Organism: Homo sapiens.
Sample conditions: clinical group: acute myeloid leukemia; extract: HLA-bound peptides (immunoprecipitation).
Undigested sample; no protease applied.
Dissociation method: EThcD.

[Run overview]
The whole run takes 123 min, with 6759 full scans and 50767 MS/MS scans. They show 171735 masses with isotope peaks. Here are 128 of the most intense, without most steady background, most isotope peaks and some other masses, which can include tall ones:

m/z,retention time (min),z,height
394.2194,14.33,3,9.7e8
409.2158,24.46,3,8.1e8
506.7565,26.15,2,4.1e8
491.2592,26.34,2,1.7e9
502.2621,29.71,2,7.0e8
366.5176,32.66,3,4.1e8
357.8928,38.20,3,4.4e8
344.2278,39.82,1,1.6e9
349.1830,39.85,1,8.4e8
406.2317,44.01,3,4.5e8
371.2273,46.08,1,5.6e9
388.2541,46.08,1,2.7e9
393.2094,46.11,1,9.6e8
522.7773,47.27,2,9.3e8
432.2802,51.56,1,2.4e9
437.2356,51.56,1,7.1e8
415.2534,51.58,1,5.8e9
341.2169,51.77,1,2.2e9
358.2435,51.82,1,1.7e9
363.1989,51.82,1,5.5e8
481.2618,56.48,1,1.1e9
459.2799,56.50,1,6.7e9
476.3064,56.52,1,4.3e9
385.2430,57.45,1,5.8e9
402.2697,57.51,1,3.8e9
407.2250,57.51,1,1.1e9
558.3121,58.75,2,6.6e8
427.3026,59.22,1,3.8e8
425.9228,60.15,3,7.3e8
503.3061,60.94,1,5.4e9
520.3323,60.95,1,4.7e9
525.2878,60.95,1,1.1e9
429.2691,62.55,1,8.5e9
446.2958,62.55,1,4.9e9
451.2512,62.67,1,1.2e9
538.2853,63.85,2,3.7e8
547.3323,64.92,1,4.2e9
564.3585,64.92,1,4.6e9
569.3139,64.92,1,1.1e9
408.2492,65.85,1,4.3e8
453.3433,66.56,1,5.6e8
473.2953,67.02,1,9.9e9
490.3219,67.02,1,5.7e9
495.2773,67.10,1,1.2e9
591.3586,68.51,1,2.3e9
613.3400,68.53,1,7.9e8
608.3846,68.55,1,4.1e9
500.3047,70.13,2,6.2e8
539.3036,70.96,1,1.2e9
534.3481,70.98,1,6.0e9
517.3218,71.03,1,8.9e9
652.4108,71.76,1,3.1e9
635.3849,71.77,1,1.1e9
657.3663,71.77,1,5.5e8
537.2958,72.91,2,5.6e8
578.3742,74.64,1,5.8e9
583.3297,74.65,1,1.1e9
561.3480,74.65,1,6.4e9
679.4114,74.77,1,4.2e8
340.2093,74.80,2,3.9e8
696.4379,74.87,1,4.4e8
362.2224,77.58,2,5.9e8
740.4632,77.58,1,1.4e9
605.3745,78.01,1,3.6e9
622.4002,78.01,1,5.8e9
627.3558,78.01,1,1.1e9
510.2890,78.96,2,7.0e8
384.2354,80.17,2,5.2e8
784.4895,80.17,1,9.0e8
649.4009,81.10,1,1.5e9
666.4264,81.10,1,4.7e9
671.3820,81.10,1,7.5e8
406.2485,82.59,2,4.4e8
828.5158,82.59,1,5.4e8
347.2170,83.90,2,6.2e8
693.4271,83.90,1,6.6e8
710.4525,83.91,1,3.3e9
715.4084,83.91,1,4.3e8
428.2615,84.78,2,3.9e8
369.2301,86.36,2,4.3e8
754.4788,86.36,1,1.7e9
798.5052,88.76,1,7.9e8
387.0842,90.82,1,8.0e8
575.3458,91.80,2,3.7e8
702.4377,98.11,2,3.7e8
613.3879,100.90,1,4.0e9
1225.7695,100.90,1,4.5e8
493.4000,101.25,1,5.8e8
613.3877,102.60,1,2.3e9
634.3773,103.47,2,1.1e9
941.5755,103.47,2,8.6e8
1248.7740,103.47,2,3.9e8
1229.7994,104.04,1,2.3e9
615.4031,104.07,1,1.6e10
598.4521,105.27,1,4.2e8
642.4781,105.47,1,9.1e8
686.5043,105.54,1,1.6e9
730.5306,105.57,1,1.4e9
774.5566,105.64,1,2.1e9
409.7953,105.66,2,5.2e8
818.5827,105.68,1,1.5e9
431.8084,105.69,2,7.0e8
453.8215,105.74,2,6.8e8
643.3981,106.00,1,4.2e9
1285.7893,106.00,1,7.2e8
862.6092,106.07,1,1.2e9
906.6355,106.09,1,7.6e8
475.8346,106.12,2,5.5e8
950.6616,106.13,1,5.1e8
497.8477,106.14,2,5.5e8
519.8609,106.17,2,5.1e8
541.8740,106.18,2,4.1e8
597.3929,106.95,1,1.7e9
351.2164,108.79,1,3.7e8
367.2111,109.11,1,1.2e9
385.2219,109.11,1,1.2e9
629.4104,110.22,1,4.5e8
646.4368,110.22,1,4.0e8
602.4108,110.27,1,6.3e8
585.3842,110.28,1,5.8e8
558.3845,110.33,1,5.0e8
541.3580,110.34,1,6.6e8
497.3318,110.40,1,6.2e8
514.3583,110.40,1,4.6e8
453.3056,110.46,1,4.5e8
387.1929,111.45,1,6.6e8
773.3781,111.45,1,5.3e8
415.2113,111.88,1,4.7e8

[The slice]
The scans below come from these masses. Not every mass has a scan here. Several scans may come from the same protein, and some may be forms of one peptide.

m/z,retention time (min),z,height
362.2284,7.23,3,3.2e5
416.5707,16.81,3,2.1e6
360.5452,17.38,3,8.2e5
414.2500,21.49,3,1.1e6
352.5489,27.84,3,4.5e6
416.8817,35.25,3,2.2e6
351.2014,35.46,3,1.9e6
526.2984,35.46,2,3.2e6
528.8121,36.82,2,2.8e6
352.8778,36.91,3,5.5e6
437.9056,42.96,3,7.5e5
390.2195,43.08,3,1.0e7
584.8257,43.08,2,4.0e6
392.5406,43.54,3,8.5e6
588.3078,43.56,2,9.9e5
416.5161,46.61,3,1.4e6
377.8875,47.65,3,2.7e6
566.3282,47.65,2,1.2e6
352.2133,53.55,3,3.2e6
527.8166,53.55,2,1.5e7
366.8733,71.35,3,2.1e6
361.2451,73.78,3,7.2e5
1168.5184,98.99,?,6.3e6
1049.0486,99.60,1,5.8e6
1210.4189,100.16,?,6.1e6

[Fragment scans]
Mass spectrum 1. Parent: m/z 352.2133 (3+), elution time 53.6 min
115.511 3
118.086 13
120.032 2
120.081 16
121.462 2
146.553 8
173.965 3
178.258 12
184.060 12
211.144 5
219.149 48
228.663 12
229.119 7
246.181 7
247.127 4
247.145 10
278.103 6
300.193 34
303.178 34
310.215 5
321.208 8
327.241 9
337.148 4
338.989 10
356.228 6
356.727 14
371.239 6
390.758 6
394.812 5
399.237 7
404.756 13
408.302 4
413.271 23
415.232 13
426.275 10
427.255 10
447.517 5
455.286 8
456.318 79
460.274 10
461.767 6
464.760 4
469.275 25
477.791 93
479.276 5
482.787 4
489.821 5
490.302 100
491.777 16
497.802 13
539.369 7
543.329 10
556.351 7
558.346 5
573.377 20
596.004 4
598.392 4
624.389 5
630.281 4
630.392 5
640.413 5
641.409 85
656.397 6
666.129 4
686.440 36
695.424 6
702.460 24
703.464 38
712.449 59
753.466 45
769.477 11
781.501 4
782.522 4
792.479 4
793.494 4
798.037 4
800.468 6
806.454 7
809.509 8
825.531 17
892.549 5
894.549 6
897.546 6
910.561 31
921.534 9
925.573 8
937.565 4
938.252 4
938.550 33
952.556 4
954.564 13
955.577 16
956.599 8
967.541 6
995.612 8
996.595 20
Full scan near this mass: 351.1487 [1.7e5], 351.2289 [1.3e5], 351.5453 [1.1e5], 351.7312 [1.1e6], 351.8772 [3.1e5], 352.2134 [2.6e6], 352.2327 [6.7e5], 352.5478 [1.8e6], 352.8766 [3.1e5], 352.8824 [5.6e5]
Peak labels: 118.086: y1 +V | 247.127: y2 +E | 656.397: y6 | 769.477: y7 +I | 925.573: y8 +R | 415.232: z4 | 543.329: z5 +K | 753.466: z7 +IP | 455.286: z8²⁺ +R | 399.237: b3 +ERI | 624.389: b5 +PK | 695.424: b6 +A | 404.756: b7²⁺ +L | 469.275: b8²⁺ +E | 303.178: c2 +ER | 641.409: c5 +IPK | 321.208: c5²⁺ | 712.449: c6 +A | 356.727: c6²⁺ | 825.531: c7 +L | 413.271: c7²⁺ | 954.564: c8 +E | 477.791: c8²⁺ | 229.119: y2-H2O | 460.274: b8-H2O²⁺ | 371.239: a3
Candidate sequences: {"ERIPKALEV": 0.99}
Protein: Sterol regulatory element-binding protein 2 (SREBF2, Q12772)

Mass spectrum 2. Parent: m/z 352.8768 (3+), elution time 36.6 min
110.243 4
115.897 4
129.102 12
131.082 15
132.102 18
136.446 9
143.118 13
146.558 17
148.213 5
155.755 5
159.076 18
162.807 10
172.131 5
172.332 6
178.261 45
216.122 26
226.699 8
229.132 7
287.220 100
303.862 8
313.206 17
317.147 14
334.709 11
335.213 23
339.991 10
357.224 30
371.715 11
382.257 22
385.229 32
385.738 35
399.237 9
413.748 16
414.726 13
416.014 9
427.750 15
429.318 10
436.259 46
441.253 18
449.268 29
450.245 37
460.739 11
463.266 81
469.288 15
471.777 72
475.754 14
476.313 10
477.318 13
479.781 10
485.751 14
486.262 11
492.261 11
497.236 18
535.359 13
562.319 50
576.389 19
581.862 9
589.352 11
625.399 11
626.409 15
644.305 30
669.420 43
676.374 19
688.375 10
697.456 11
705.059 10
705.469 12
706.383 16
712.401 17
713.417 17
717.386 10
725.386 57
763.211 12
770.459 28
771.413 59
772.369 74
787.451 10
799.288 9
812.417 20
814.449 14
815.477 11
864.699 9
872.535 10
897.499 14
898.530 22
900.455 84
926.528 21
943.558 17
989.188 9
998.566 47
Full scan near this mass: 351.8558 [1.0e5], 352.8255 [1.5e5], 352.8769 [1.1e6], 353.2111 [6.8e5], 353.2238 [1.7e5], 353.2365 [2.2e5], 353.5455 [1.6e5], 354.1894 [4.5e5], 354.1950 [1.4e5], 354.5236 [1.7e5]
Peak labels: 132.102: y1 +L | 771.413: z7 | 399.237: b3 +IRE | 427.750: b7²⁺ | 463.266: b8²⁺ +A | 287.220: c2 +IR | 669.420: c5 +EPR | 335.213: c5²⁺ | 770.459: c6 +T | 385.738: c6²⁺ | 436.259: c7²⁺ +T | 471.777: c8²⁺ +A
Candidate sequences: {"IREPRTTAL": 0.98}
Protein: TATA-box-binding protein (TBP, P20226) (or a close relative)

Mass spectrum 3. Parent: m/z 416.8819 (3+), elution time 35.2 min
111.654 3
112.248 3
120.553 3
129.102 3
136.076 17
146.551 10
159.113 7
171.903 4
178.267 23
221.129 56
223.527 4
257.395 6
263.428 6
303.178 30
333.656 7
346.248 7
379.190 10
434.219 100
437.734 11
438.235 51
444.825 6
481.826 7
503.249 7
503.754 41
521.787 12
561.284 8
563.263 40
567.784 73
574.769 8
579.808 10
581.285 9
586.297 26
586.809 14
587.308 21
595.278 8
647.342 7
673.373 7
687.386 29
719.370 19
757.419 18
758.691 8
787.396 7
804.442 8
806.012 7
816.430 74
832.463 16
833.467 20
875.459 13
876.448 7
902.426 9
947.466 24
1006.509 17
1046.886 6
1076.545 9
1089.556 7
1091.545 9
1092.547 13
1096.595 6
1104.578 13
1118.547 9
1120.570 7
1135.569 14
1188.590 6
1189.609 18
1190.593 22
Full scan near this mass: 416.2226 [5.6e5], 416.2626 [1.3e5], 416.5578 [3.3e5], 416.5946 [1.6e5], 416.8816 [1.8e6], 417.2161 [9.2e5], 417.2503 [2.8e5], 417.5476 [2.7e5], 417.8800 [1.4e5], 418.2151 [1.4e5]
Peak labels: 687.386: z5 | 816.430: z6 +E | 947.466: z7 +M | 303.178: c2 +ER | 434.219: c3 +M | 563.263: c4 +E | 719.370: c5 +R | 875.459: c6 +R | 438.235: c6²⁺ | 1006.509: c7 +M | 503.754: c7²⁺ | 567.784: c8²⁺ +Q | 1104.578: z8+H
Candidate sequences: {"ERMERRMQL": 0.99}
Protein: Male-specific lethal 1 homolog (MSL1, Q68DK7)

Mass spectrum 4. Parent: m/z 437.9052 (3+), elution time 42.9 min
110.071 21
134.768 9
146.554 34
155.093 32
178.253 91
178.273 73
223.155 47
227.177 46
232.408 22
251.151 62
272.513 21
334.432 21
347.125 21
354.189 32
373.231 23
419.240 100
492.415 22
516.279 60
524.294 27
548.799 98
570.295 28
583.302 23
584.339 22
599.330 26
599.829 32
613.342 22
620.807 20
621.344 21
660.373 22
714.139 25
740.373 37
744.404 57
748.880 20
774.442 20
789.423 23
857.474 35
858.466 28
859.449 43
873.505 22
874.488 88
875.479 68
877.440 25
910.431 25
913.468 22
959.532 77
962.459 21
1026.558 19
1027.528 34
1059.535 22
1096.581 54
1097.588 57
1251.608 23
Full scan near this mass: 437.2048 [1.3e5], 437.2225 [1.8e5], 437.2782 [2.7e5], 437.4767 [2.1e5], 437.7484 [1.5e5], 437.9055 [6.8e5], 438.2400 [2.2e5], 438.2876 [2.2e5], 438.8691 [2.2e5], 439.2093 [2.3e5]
Peak labels: 373.231: z3 +RTI | 660.373: z6 +STV | 789.423: z7 +E | 959.532: z9 +LG | 354.189: c3 +AQH | 524.294: c5 +LG | 740.373: c7 +ES | 1096.581: c10 +TVR | 548.799: c10²⁺ | 599.330: c11²⁺ +T | 110.071: immonium H | 599.829: c11²⁺ M+1 | 1097.588: c10 M+1
Candidate sequences: {"AQHLGESTVRTI": 0.99}
Protein: ATP synthase F(1) complex subunit beta, mitochondrial (ATP5F1B, P06576)

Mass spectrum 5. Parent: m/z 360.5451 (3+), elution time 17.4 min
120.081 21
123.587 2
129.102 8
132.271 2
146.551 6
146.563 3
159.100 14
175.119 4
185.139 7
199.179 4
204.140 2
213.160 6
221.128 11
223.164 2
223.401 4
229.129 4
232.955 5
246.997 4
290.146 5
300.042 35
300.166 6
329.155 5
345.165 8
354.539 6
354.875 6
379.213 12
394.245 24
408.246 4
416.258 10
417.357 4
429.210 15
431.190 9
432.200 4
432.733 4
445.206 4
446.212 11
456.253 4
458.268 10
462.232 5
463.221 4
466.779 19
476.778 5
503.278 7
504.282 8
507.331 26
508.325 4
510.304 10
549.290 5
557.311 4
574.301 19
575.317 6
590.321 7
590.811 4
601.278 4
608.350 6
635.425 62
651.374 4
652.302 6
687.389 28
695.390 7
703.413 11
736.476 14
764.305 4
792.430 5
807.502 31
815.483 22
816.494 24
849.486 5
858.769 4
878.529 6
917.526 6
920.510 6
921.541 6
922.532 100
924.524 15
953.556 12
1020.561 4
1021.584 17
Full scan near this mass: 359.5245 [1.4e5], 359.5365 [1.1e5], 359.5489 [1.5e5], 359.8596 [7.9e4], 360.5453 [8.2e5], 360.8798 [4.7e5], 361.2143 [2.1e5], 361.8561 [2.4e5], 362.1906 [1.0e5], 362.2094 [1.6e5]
Peak labels: 175.119: y1 +R | 290.146: y2 +D | 462.232: y4 +TA | 590.321: y5 +K | 703.413: y6 +I | 416.258: y7²⁺ +K | 466.779: y8²⁺ +T | 159.100: z1 +R | 345.165: z3 +AD | 446.212: z4 +T | 574.301: z5 +K | 687.389: z6 +I | 815.483: z7 +K | 408.246: z7²⁺ | 394.245: c3 +FTK | 507.331: c4 +I | 635.425: c5 +K | 736.476: c6 +T | 807.502: c7 +A | 922.532: c8 +D | 445.206: y4-NH3 | 458.268: y8-NH3²⁺ | 575.317: z5+H | 816.494: z7+H | 221.128: a2 | 354.539: precursor-H2O³⁺ | 354.875: precursor-NH3³⁺ | 120.081: immonium F
Candidate sequences: {"FTKIKTADR": 0.99}
Protein: Hsp90 co-chaperone Cdc37 (CDC37, Q16543)

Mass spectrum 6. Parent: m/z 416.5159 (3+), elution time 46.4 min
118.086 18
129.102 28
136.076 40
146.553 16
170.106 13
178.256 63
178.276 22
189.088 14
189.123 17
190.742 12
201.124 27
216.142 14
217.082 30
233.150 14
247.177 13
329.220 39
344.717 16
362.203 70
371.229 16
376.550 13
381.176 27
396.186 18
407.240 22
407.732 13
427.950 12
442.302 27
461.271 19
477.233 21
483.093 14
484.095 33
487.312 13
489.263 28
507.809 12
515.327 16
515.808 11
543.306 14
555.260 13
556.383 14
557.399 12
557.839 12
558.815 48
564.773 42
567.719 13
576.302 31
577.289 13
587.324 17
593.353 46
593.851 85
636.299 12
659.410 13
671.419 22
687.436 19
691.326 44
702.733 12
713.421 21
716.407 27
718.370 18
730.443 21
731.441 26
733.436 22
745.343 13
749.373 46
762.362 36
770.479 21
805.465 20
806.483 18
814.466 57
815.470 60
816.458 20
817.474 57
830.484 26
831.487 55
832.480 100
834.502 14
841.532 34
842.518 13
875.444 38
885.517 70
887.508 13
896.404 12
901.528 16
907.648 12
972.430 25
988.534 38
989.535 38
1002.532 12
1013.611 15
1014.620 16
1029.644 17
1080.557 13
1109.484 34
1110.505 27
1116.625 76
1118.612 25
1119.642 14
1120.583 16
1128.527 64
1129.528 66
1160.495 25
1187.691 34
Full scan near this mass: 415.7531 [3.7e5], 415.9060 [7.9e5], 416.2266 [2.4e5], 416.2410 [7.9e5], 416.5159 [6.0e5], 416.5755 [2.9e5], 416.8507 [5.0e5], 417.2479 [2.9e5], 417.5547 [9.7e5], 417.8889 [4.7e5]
Peak labels: no assignments
Candidate sequences: no reliable match

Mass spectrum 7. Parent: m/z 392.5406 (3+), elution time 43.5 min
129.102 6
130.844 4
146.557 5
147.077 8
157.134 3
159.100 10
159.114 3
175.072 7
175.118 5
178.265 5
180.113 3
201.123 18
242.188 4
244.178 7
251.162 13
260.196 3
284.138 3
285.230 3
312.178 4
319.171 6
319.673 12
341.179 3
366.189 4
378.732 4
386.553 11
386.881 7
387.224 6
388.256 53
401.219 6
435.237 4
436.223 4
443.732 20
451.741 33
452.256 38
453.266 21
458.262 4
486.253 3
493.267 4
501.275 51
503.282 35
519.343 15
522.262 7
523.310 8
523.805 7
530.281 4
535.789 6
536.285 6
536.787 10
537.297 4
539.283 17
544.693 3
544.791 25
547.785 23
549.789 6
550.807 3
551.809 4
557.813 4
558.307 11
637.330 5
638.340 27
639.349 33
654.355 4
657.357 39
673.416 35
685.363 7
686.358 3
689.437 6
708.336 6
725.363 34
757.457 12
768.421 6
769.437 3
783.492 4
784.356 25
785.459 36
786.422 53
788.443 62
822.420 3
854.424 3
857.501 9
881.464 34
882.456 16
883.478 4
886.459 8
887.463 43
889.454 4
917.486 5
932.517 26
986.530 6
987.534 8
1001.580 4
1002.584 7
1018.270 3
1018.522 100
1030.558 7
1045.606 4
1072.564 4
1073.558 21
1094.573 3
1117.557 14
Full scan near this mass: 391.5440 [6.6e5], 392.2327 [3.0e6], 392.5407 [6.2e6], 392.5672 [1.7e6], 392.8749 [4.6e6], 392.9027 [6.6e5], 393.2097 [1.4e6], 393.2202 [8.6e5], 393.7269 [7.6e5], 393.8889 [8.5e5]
Peak labels: 175.118: y1 +R | 312.178: y2 +H | 654.355: y4 +WR | 401.219: y5²⁺ +F | 451.741: y6²⁺ +T | 501.275: y7²⁺ +V | 544.791: y8²⁺ +S | 159.100: z1 +R | 452.256: z3 +RH | 638.340: z4 +W | 319.673: z4²⁺ | 886.459: z6 +TF | 443.732: z6²⁺ | 493.267: z7²⁺ +V | 1072.564: z8 +S | 536.787: z8²⁺ | 175.072: b2 +SS | 708.336: b6 | 539.283: c5 | 725.363: c6 +W | 881.464: c7 +R | 1018.522: c8 +H | 637.330: y4-NH3 | 319.171: y4-NH3²⁺ | 535.789: y8-H2O²⁺ | 453.266: z3+H | 639.349: z4+H | 887.463: z6+H | 986.530: z7+H | 1073.558: z8+H | 147.077: a2
Candidate sequences: {"SSVTFWRHR": 0.99}
Protein: Sterol regulatory element-binding protein 2 (SREBF2, Q12772)

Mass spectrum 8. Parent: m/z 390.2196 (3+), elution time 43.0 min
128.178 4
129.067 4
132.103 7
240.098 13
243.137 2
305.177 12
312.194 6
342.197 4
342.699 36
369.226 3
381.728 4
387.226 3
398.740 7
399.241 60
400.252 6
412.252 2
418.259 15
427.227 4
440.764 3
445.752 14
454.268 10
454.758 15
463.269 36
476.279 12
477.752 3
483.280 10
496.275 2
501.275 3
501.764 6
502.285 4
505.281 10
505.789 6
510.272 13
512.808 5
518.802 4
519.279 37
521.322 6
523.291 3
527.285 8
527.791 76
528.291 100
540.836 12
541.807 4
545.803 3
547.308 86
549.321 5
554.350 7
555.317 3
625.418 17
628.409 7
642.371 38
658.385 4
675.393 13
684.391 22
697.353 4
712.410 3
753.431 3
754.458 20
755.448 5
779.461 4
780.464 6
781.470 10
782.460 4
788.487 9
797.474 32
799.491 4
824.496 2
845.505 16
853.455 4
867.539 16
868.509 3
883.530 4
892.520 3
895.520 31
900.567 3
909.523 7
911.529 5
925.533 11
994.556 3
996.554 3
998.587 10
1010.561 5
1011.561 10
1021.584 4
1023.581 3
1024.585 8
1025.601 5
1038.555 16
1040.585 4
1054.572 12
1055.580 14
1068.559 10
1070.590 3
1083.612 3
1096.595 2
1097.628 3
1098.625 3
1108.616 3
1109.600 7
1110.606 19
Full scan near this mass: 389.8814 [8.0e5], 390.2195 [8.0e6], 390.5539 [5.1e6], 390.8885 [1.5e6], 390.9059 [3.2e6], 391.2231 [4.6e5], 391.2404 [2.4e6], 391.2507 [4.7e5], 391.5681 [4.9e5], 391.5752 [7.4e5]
Peak labels: 132.103: y1 +L | 502.285: y4 +IQE | 658.385: y5 +R | 755.448: y6 +P | 911.529: y7 +R | 642.371: z5 | 895.520: z7 +RP | 1023.581: z8 +Q | 454.758: b7²⁺ | 519.279: b8²⁺ +E | 528.291: c4 | 684.391: c5 +R | 342.699: c5²⁺ | 797.474: c6 +I | 399.241: c6²⁺ | 925.533: c7 +Q | 463.269: c7²⁺ | 1054.572: c8 +E | 527.791: c8²⁺ | 243.137: y2-H2O | 369.226: y6-H2O²⁺ | 1021.584: y8-H2O | 1024.585: z8+H | 240.098: b2-H2O | 381.728: b6-H2O²⁺ | 445.752: b7-H2O²⁺ | 510.272: b8-H2O²⁺ | 527.285: c4-H | 1055.580: c8 M+1
Candidate sequences: {"EQRPRIQEL": 0.99}
Protein: PIH1 domain-containing protein 1 (PIH1D1, Q9NWS0)

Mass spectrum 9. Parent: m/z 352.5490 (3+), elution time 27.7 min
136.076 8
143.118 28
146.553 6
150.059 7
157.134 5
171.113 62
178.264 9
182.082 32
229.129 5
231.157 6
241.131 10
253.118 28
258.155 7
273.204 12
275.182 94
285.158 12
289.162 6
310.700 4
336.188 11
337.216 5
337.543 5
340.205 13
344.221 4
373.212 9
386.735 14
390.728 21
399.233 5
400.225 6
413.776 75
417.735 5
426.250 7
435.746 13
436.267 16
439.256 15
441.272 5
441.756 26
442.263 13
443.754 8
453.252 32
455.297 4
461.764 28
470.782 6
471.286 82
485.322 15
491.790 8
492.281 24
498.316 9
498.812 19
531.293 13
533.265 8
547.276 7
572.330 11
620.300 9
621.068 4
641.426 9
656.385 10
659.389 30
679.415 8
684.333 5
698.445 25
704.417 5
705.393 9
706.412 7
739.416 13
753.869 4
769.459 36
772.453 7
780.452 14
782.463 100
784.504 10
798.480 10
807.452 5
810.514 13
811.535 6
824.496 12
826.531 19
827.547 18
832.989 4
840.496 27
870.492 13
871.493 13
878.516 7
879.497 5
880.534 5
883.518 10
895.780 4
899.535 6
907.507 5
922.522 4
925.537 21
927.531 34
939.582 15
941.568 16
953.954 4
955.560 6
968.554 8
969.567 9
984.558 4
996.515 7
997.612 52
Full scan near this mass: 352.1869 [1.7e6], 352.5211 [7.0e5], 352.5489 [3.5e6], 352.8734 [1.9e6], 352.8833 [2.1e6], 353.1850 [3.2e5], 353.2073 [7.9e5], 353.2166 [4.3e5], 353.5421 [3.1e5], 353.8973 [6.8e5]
Peak labels: 798.480: y7 | 572.330: z5 | 782.463: z7 +LP | 258.155: b2 +TR | 275.182: c2 +TR | 485.322: c4 +LP | 641.426: c5 +R | 698.445: c6 +G | 826.531: c7 +K | 413.776: c7²⁺ | 941.568: c8 +D | 471.286: c8²⁺ | 939.582: z8+H | 241.131: b2-NH3 | 907.507: b8-NH3
Candidate sequences: {"TRLPRGKDL": 0.99}
Protein: F-box/LRR-repeat protein 5 (FBXL5, Q9UKA1)

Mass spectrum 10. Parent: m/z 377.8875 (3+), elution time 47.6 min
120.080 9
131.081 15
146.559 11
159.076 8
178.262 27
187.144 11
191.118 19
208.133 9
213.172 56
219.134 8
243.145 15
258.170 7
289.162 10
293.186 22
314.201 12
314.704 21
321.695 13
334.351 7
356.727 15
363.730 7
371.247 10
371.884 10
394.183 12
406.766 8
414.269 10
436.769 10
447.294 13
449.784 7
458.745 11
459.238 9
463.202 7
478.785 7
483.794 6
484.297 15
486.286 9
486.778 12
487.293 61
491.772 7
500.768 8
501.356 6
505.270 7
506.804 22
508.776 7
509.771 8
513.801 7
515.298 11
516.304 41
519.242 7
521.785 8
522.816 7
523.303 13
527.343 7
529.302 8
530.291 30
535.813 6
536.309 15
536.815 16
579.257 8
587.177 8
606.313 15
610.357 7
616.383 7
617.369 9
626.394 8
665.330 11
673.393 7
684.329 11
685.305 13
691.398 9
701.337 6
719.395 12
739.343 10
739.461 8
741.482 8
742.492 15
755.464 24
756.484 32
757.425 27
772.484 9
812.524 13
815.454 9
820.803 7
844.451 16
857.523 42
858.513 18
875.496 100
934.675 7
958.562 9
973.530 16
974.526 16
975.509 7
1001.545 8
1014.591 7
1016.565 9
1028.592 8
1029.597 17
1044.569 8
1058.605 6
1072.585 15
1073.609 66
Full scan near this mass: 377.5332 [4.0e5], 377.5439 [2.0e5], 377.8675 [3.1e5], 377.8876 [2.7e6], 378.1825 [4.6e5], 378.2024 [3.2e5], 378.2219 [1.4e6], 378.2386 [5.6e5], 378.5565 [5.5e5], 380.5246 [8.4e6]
Peak labels: 436.769: y7²⁺ | 487.293: y8²⁺ +T | 522.816: y9²⁺ +A | 258.170: z2 +RV | 414.269: z3 +R | 314.704: z5²⁺ +TL | 741.482: z6 +I | 371.247: z6²⁺ | 1028.592: z9 +ATD | 159.076: b2 +SA | 505.270: c5 | 606.313: c6 +T | 719.395: c7 +L | 875.496: c8 +R | 516.304: c9²⁺ +R | 314.201: y5-NH3²⁺ | 478.785: y8-NH3²⁺ | 513.801: y9-H2O²⁺ | 742.492: z6+H | 857.523: z7+H | 131.081: a2 | 371.884: precursor-H2O³⁺ | 527.343: TLRR internal
Candidate sequences: {"SATDITLRRV": 0.99}
Protein: F-box/WD repeat-containing protein 11 (FBXW11, Q9UKB1)

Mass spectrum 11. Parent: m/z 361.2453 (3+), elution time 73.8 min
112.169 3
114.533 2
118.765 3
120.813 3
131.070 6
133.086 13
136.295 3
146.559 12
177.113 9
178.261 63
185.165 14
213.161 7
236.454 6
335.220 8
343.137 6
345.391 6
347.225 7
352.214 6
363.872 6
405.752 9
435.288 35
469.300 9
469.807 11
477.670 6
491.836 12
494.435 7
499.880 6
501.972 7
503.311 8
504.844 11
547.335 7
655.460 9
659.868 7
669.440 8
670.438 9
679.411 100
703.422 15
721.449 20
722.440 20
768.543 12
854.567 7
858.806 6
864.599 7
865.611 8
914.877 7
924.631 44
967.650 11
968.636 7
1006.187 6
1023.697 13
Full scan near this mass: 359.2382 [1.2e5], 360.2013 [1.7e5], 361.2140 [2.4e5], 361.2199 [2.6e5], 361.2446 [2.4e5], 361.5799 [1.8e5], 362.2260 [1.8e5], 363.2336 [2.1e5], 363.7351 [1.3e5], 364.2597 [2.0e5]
Peak labels: 435.288: y7²⁺ | 491.836: y8²⁺ +I | 669.440: z5 | 335.220: z5²⁺ | 213.161: b2 +VI | 655.460: c6 | 768.543: c7 +L | 924.631: c8 +R | 670.438: z5+H | 854.567: z7+H | 967.650: z8+H | 185.165: a2
Candidate sequences: {"VILAQLLRR": 0.95}
Protein: Polyprenol dehydrogenase (DHRSX, Q8N5I4)

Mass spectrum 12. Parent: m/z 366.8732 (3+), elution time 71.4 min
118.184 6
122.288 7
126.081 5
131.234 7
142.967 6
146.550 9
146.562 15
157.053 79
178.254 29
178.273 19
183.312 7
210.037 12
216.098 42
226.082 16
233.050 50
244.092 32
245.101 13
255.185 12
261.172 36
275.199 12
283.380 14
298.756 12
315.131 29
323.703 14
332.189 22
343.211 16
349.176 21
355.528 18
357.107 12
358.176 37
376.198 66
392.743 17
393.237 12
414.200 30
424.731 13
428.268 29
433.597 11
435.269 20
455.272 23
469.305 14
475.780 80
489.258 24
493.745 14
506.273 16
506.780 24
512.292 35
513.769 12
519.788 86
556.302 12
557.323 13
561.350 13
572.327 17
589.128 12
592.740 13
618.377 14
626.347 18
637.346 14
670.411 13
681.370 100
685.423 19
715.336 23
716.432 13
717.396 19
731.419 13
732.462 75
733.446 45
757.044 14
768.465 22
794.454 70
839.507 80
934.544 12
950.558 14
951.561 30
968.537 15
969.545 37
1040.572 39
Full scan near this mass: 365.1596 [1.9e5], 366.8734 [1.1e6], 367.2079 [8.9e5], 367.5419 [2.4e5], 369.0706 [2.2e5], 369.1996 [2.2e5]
Peak labels: 435.269: y3 +LRF | 572.327: y4 +H | 685.423: y5 +L | 343.211: y5²⁺ | 392.743: y6²⁺ +V | 428.268: y7²⁺ +A | 556.302: z4 | 768.465: z6 +VL | 839.507: z7 +A | 968.537: z8 +E | 244.092: b2 +NE | 315.131: b3 +A | 414.200: b4 +V | 681.370: c6 | 794.454: c7 +L | 950.558: c8 +R | 475.780: c8²⁺ | 557.323: z4+H | 226.082: b2-H2O | 216.098: a2
Candidate sequences: {"NEAVLHLRF": 0.99}
Protein: F-box/WD repeat-containing protein 11 (FBXW11, Q9UKB1)

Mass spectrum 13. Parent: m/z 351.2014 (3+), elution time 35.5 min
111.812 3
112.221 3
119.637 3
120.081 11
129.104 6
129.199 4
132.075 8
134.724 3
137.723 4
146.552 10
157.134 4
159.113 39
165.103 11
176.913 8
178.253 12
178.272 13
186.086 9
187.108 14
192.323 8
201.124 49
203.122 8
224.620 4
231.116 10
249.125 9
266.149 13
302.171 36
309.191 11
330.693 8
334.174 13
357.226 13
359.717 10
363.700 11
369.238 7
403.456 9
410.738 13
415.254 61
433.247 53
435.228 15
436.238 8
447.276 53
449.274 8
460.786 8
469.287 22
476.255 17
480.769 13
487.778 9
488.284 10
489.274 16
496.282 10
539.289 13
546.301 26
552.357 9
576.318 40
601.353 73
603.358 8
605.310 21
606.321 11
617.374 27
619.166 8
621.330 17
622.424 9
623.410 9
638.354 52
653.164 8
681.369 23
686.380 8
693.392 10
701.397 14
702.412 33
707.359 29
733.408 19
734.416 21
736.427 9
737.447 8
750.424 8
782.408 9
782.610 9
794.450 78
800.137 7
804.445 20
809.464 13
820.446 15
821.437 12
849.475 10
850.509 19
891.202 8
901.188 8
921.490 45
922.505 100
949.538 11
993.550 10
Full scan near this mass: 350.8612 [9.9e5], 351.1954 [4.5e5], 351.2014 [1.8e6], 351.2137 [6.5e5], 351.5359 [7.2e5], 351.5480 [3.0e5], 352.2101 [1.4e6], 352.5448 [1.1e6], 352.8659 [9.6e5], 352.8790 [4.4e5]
Peak labels: 617.374: y5 | 309.191: y5²⁺ | 359.717: y6²⁺ +T | 433.247: y7²⁺ +F | 415.254: z3 +RQK | 601.353: z5 +SV | 702.412: z6 +T | 849.475: z7 +F | 187.108: b2 +SV | 334.174: b3 +F | 435.228: b4 +T | 621.330: b6 +SV | 539.289: c5 | 638.354: c6 +V | 794.450: c7 +R | 922.505: c8 +Q | 129.104: y1-H2O | 701.397: y6-NH3 | 159.113: a2 | 249.125: FT internal | 120.081: immonium F
Candidate sequences: {"SVFTSVRQK": 0.99}
Protein: SWI/SNF-related matrix-associated actin-dependent regulator of chromatin subfamily A member 4 (SMARCA4, P51532)

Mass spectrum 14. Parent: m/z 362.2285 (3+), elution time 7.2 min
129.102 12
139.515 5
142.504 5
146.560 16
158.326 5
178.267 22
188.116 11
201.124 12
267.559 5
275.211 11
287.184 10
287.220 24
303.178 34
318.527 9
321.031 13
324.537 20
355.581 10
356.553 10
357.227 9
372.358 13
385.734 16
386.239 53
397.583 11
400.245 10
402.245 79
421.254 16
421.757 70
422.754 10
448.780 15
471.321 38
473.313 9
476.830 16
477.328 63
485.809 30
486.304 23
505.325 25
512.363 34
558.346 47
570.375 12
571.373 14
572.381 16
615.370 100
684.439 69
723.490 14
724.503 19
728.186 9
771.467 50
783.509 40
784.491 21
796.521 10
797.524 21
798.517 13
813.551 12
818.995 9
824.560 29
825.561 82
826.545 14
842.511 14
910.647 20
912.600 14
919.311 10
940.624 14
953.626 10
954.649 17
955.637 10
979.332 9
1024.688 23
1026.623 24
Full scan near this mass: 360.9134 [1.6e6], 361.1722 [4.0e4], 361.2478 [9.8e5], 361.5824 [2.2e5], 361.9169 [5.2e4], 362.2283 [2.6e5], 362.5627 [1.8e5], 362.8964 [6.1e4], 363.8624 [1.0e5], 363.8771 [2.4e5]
Peak labels: 955.637: y8 | 471.321: z4 | 684.439: z6 +RG | 783.509: z7 +V | 303.178: c2 +ER | 402.245: c3 +V | 558.346: c4 +R | 615.370: c5 +G | 771.467: c6 +R | 386.239: c6²⁺ | 842.511: c7 +A | 421.757: c7²⁺ | 485.809: c8²⁺ +K | 940.624: z8+H | 357.227: a3 | 356.553: precursor-NH3³⁺
Candidate sequences: {"ERVRGRAKL": 0.99}
Protein: Hsp90 co-chaperone Cdc37 (CDC37, Q16543)

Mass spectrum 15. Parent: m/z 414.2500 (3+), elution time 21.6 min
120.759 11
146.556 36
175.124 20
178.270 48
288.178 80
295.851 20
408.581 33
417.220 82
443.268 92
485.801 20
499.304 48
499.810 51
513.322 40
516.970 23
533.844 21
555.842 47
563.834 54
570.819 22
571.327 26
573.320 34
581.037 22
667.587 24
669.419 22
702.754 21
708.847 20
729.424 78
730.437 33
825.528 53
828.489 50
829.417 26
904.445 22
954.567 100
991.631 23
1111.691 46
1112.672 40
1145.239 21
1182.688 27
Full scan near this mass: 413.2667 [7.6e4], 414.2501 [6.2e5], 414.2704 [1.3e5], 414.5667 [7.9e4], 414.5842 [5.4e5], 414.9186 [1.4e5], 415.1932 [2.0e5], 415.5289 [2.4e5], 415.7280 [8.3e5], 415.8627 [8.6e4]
Peak labels: 485.801: y7²⁺ | 513.322: z4 | 669.419: z5 +R | 825.528: z6 +R | 954.567: z7 +E | 555.842: z8²⁺ +R | 288.178: c2 +NR | 417.220: c3 +E | 573.320: c4 +R | 729.424: c5 +R | 443.268: c6²⁺ +R | 499.810: c7²⁺ +L | 563.834: c8²⁺ +Q | 408.581: precursor-NH3³⁺
Candidate sequences: {"NRERRRLQI": 0.99}
Protein: NADH dehydrogenase [ubiquinone] 1 alpha subcomplex subunit 13 (NDUFA13, Q9P0J0)

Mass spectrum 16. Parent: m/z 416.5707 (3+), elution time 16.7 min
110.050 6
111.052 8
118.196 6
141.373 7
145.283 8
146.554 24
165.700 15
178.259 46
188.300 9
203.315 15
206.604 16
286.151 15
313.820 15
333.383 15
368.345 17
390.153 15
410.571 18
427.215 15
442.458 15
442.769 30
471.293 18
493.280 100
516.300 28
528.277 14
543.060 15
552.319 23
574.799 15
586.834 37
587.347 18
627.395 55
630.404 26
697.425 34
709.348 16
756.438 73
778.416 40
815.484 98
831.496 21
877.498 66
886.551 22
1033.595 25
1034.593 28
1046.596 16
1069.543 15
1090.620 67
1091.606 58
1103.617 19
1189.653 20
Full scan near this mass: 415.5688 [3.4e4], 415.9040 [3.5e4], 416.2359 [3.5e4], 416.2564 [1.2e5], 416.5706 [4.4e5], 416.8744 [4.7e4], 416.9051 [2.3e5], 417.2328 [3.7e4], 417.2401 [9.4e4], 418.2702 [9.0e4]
Peak labels: 471.293: z4 | 627.395: z5 +R | 756.438: z6 +E | 442.769: z7²⁺ +K | 516.300: z8²⁺ +F | 493.280: c4 | 778.416: c6 +ER | 877.498: c7 +V | 1033.595: c8 +R | 1090.620: c9 +G | 410.571: precursor-H2O³⁺ | 286.151: ER internal | 1034.593: c8 M+1
Candidate sequences: {"EAFKERVRGR": 0.99}
Protein: Hsp90 co-chaperone Cdc37 (CDC37, Q16543)

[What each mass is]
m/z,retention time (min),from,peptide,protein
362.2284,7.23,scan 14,ERVRGRAKL,CDC37
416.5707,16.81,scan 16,EAFKERVRGR,CDC37
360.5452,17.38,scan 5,FTKIKTADR,CDC37
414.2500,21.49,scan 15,NRERRRLQI,NDUFA13
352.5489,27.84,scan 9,TRLPRGKDL,FBXL5
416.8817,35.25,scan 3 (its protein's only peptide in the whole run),ERMERRMQL,MSL1 (rests on one peptide)
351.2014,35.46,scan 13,SVFTSVRQK,SMARCA4
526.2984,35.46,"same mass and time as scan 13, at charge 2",SVFTSVRQK,SMARCA4
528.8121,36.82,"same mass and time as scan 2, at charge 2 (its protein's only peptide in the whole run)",IREPRTTAL,TBP (or a close relative) (rests on one peptide)
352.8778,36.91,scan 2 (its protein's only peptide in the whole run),IREPRTTAL,TBP (or a close relative) (rests on one peptide)
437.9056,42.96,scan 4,AQHLGESTVRTI,ATP5F1B
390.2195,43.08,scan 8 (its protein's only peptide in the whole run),EQRPRIQEL,PIH1D1 (rests on one peptide)
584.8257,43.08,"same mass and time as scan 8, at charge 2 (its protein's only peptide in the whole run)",EQRPRIQEL,PIH1D1 (rests on one peptide)
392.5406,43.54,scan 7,SSVTFWRHR,SREBF2
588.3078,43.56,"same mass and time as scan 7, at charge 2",SSVTFWRHR,SREBF2
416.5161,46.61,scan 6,unknown,-
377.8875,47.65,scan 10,SATDITLRRV,FBXW11
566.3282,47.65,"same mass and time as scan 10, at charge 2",SATDITLRRV,FBXW11
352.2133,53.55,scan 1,ERIPKALEV,SREBF2
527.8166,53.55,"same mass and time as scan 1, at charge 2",ERIPKALEV,SREBF2
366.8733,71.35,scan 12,NEAVLHLRF,FBXW11
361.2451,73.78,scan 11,VILAQLLRR,DHRSX
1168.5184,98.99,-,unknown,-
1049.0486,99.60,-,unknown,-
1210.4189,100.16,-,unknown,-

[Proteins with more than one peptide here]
- Scans 1 and 7: 2 peptides of Sterol regulatory element-binding protein 2 (SREBF2, Q12772). These scans cover residues 570-578 and 903-911 of its 1141 residues.
- Scans 5, 14 and 16: 3 peptides of Hsp90 co-chaperone Cdc37 (CDC37, Q16543). These scans cover residues 238-246 and 257-269 of its 378 residues.
- Scans 10 and 12: 2 peptides of F-box/WD repeat-containing protein 11 (FBXW11, Q9UKB1). These scans cover residues 320-328 and 349-358 of its 542 residues.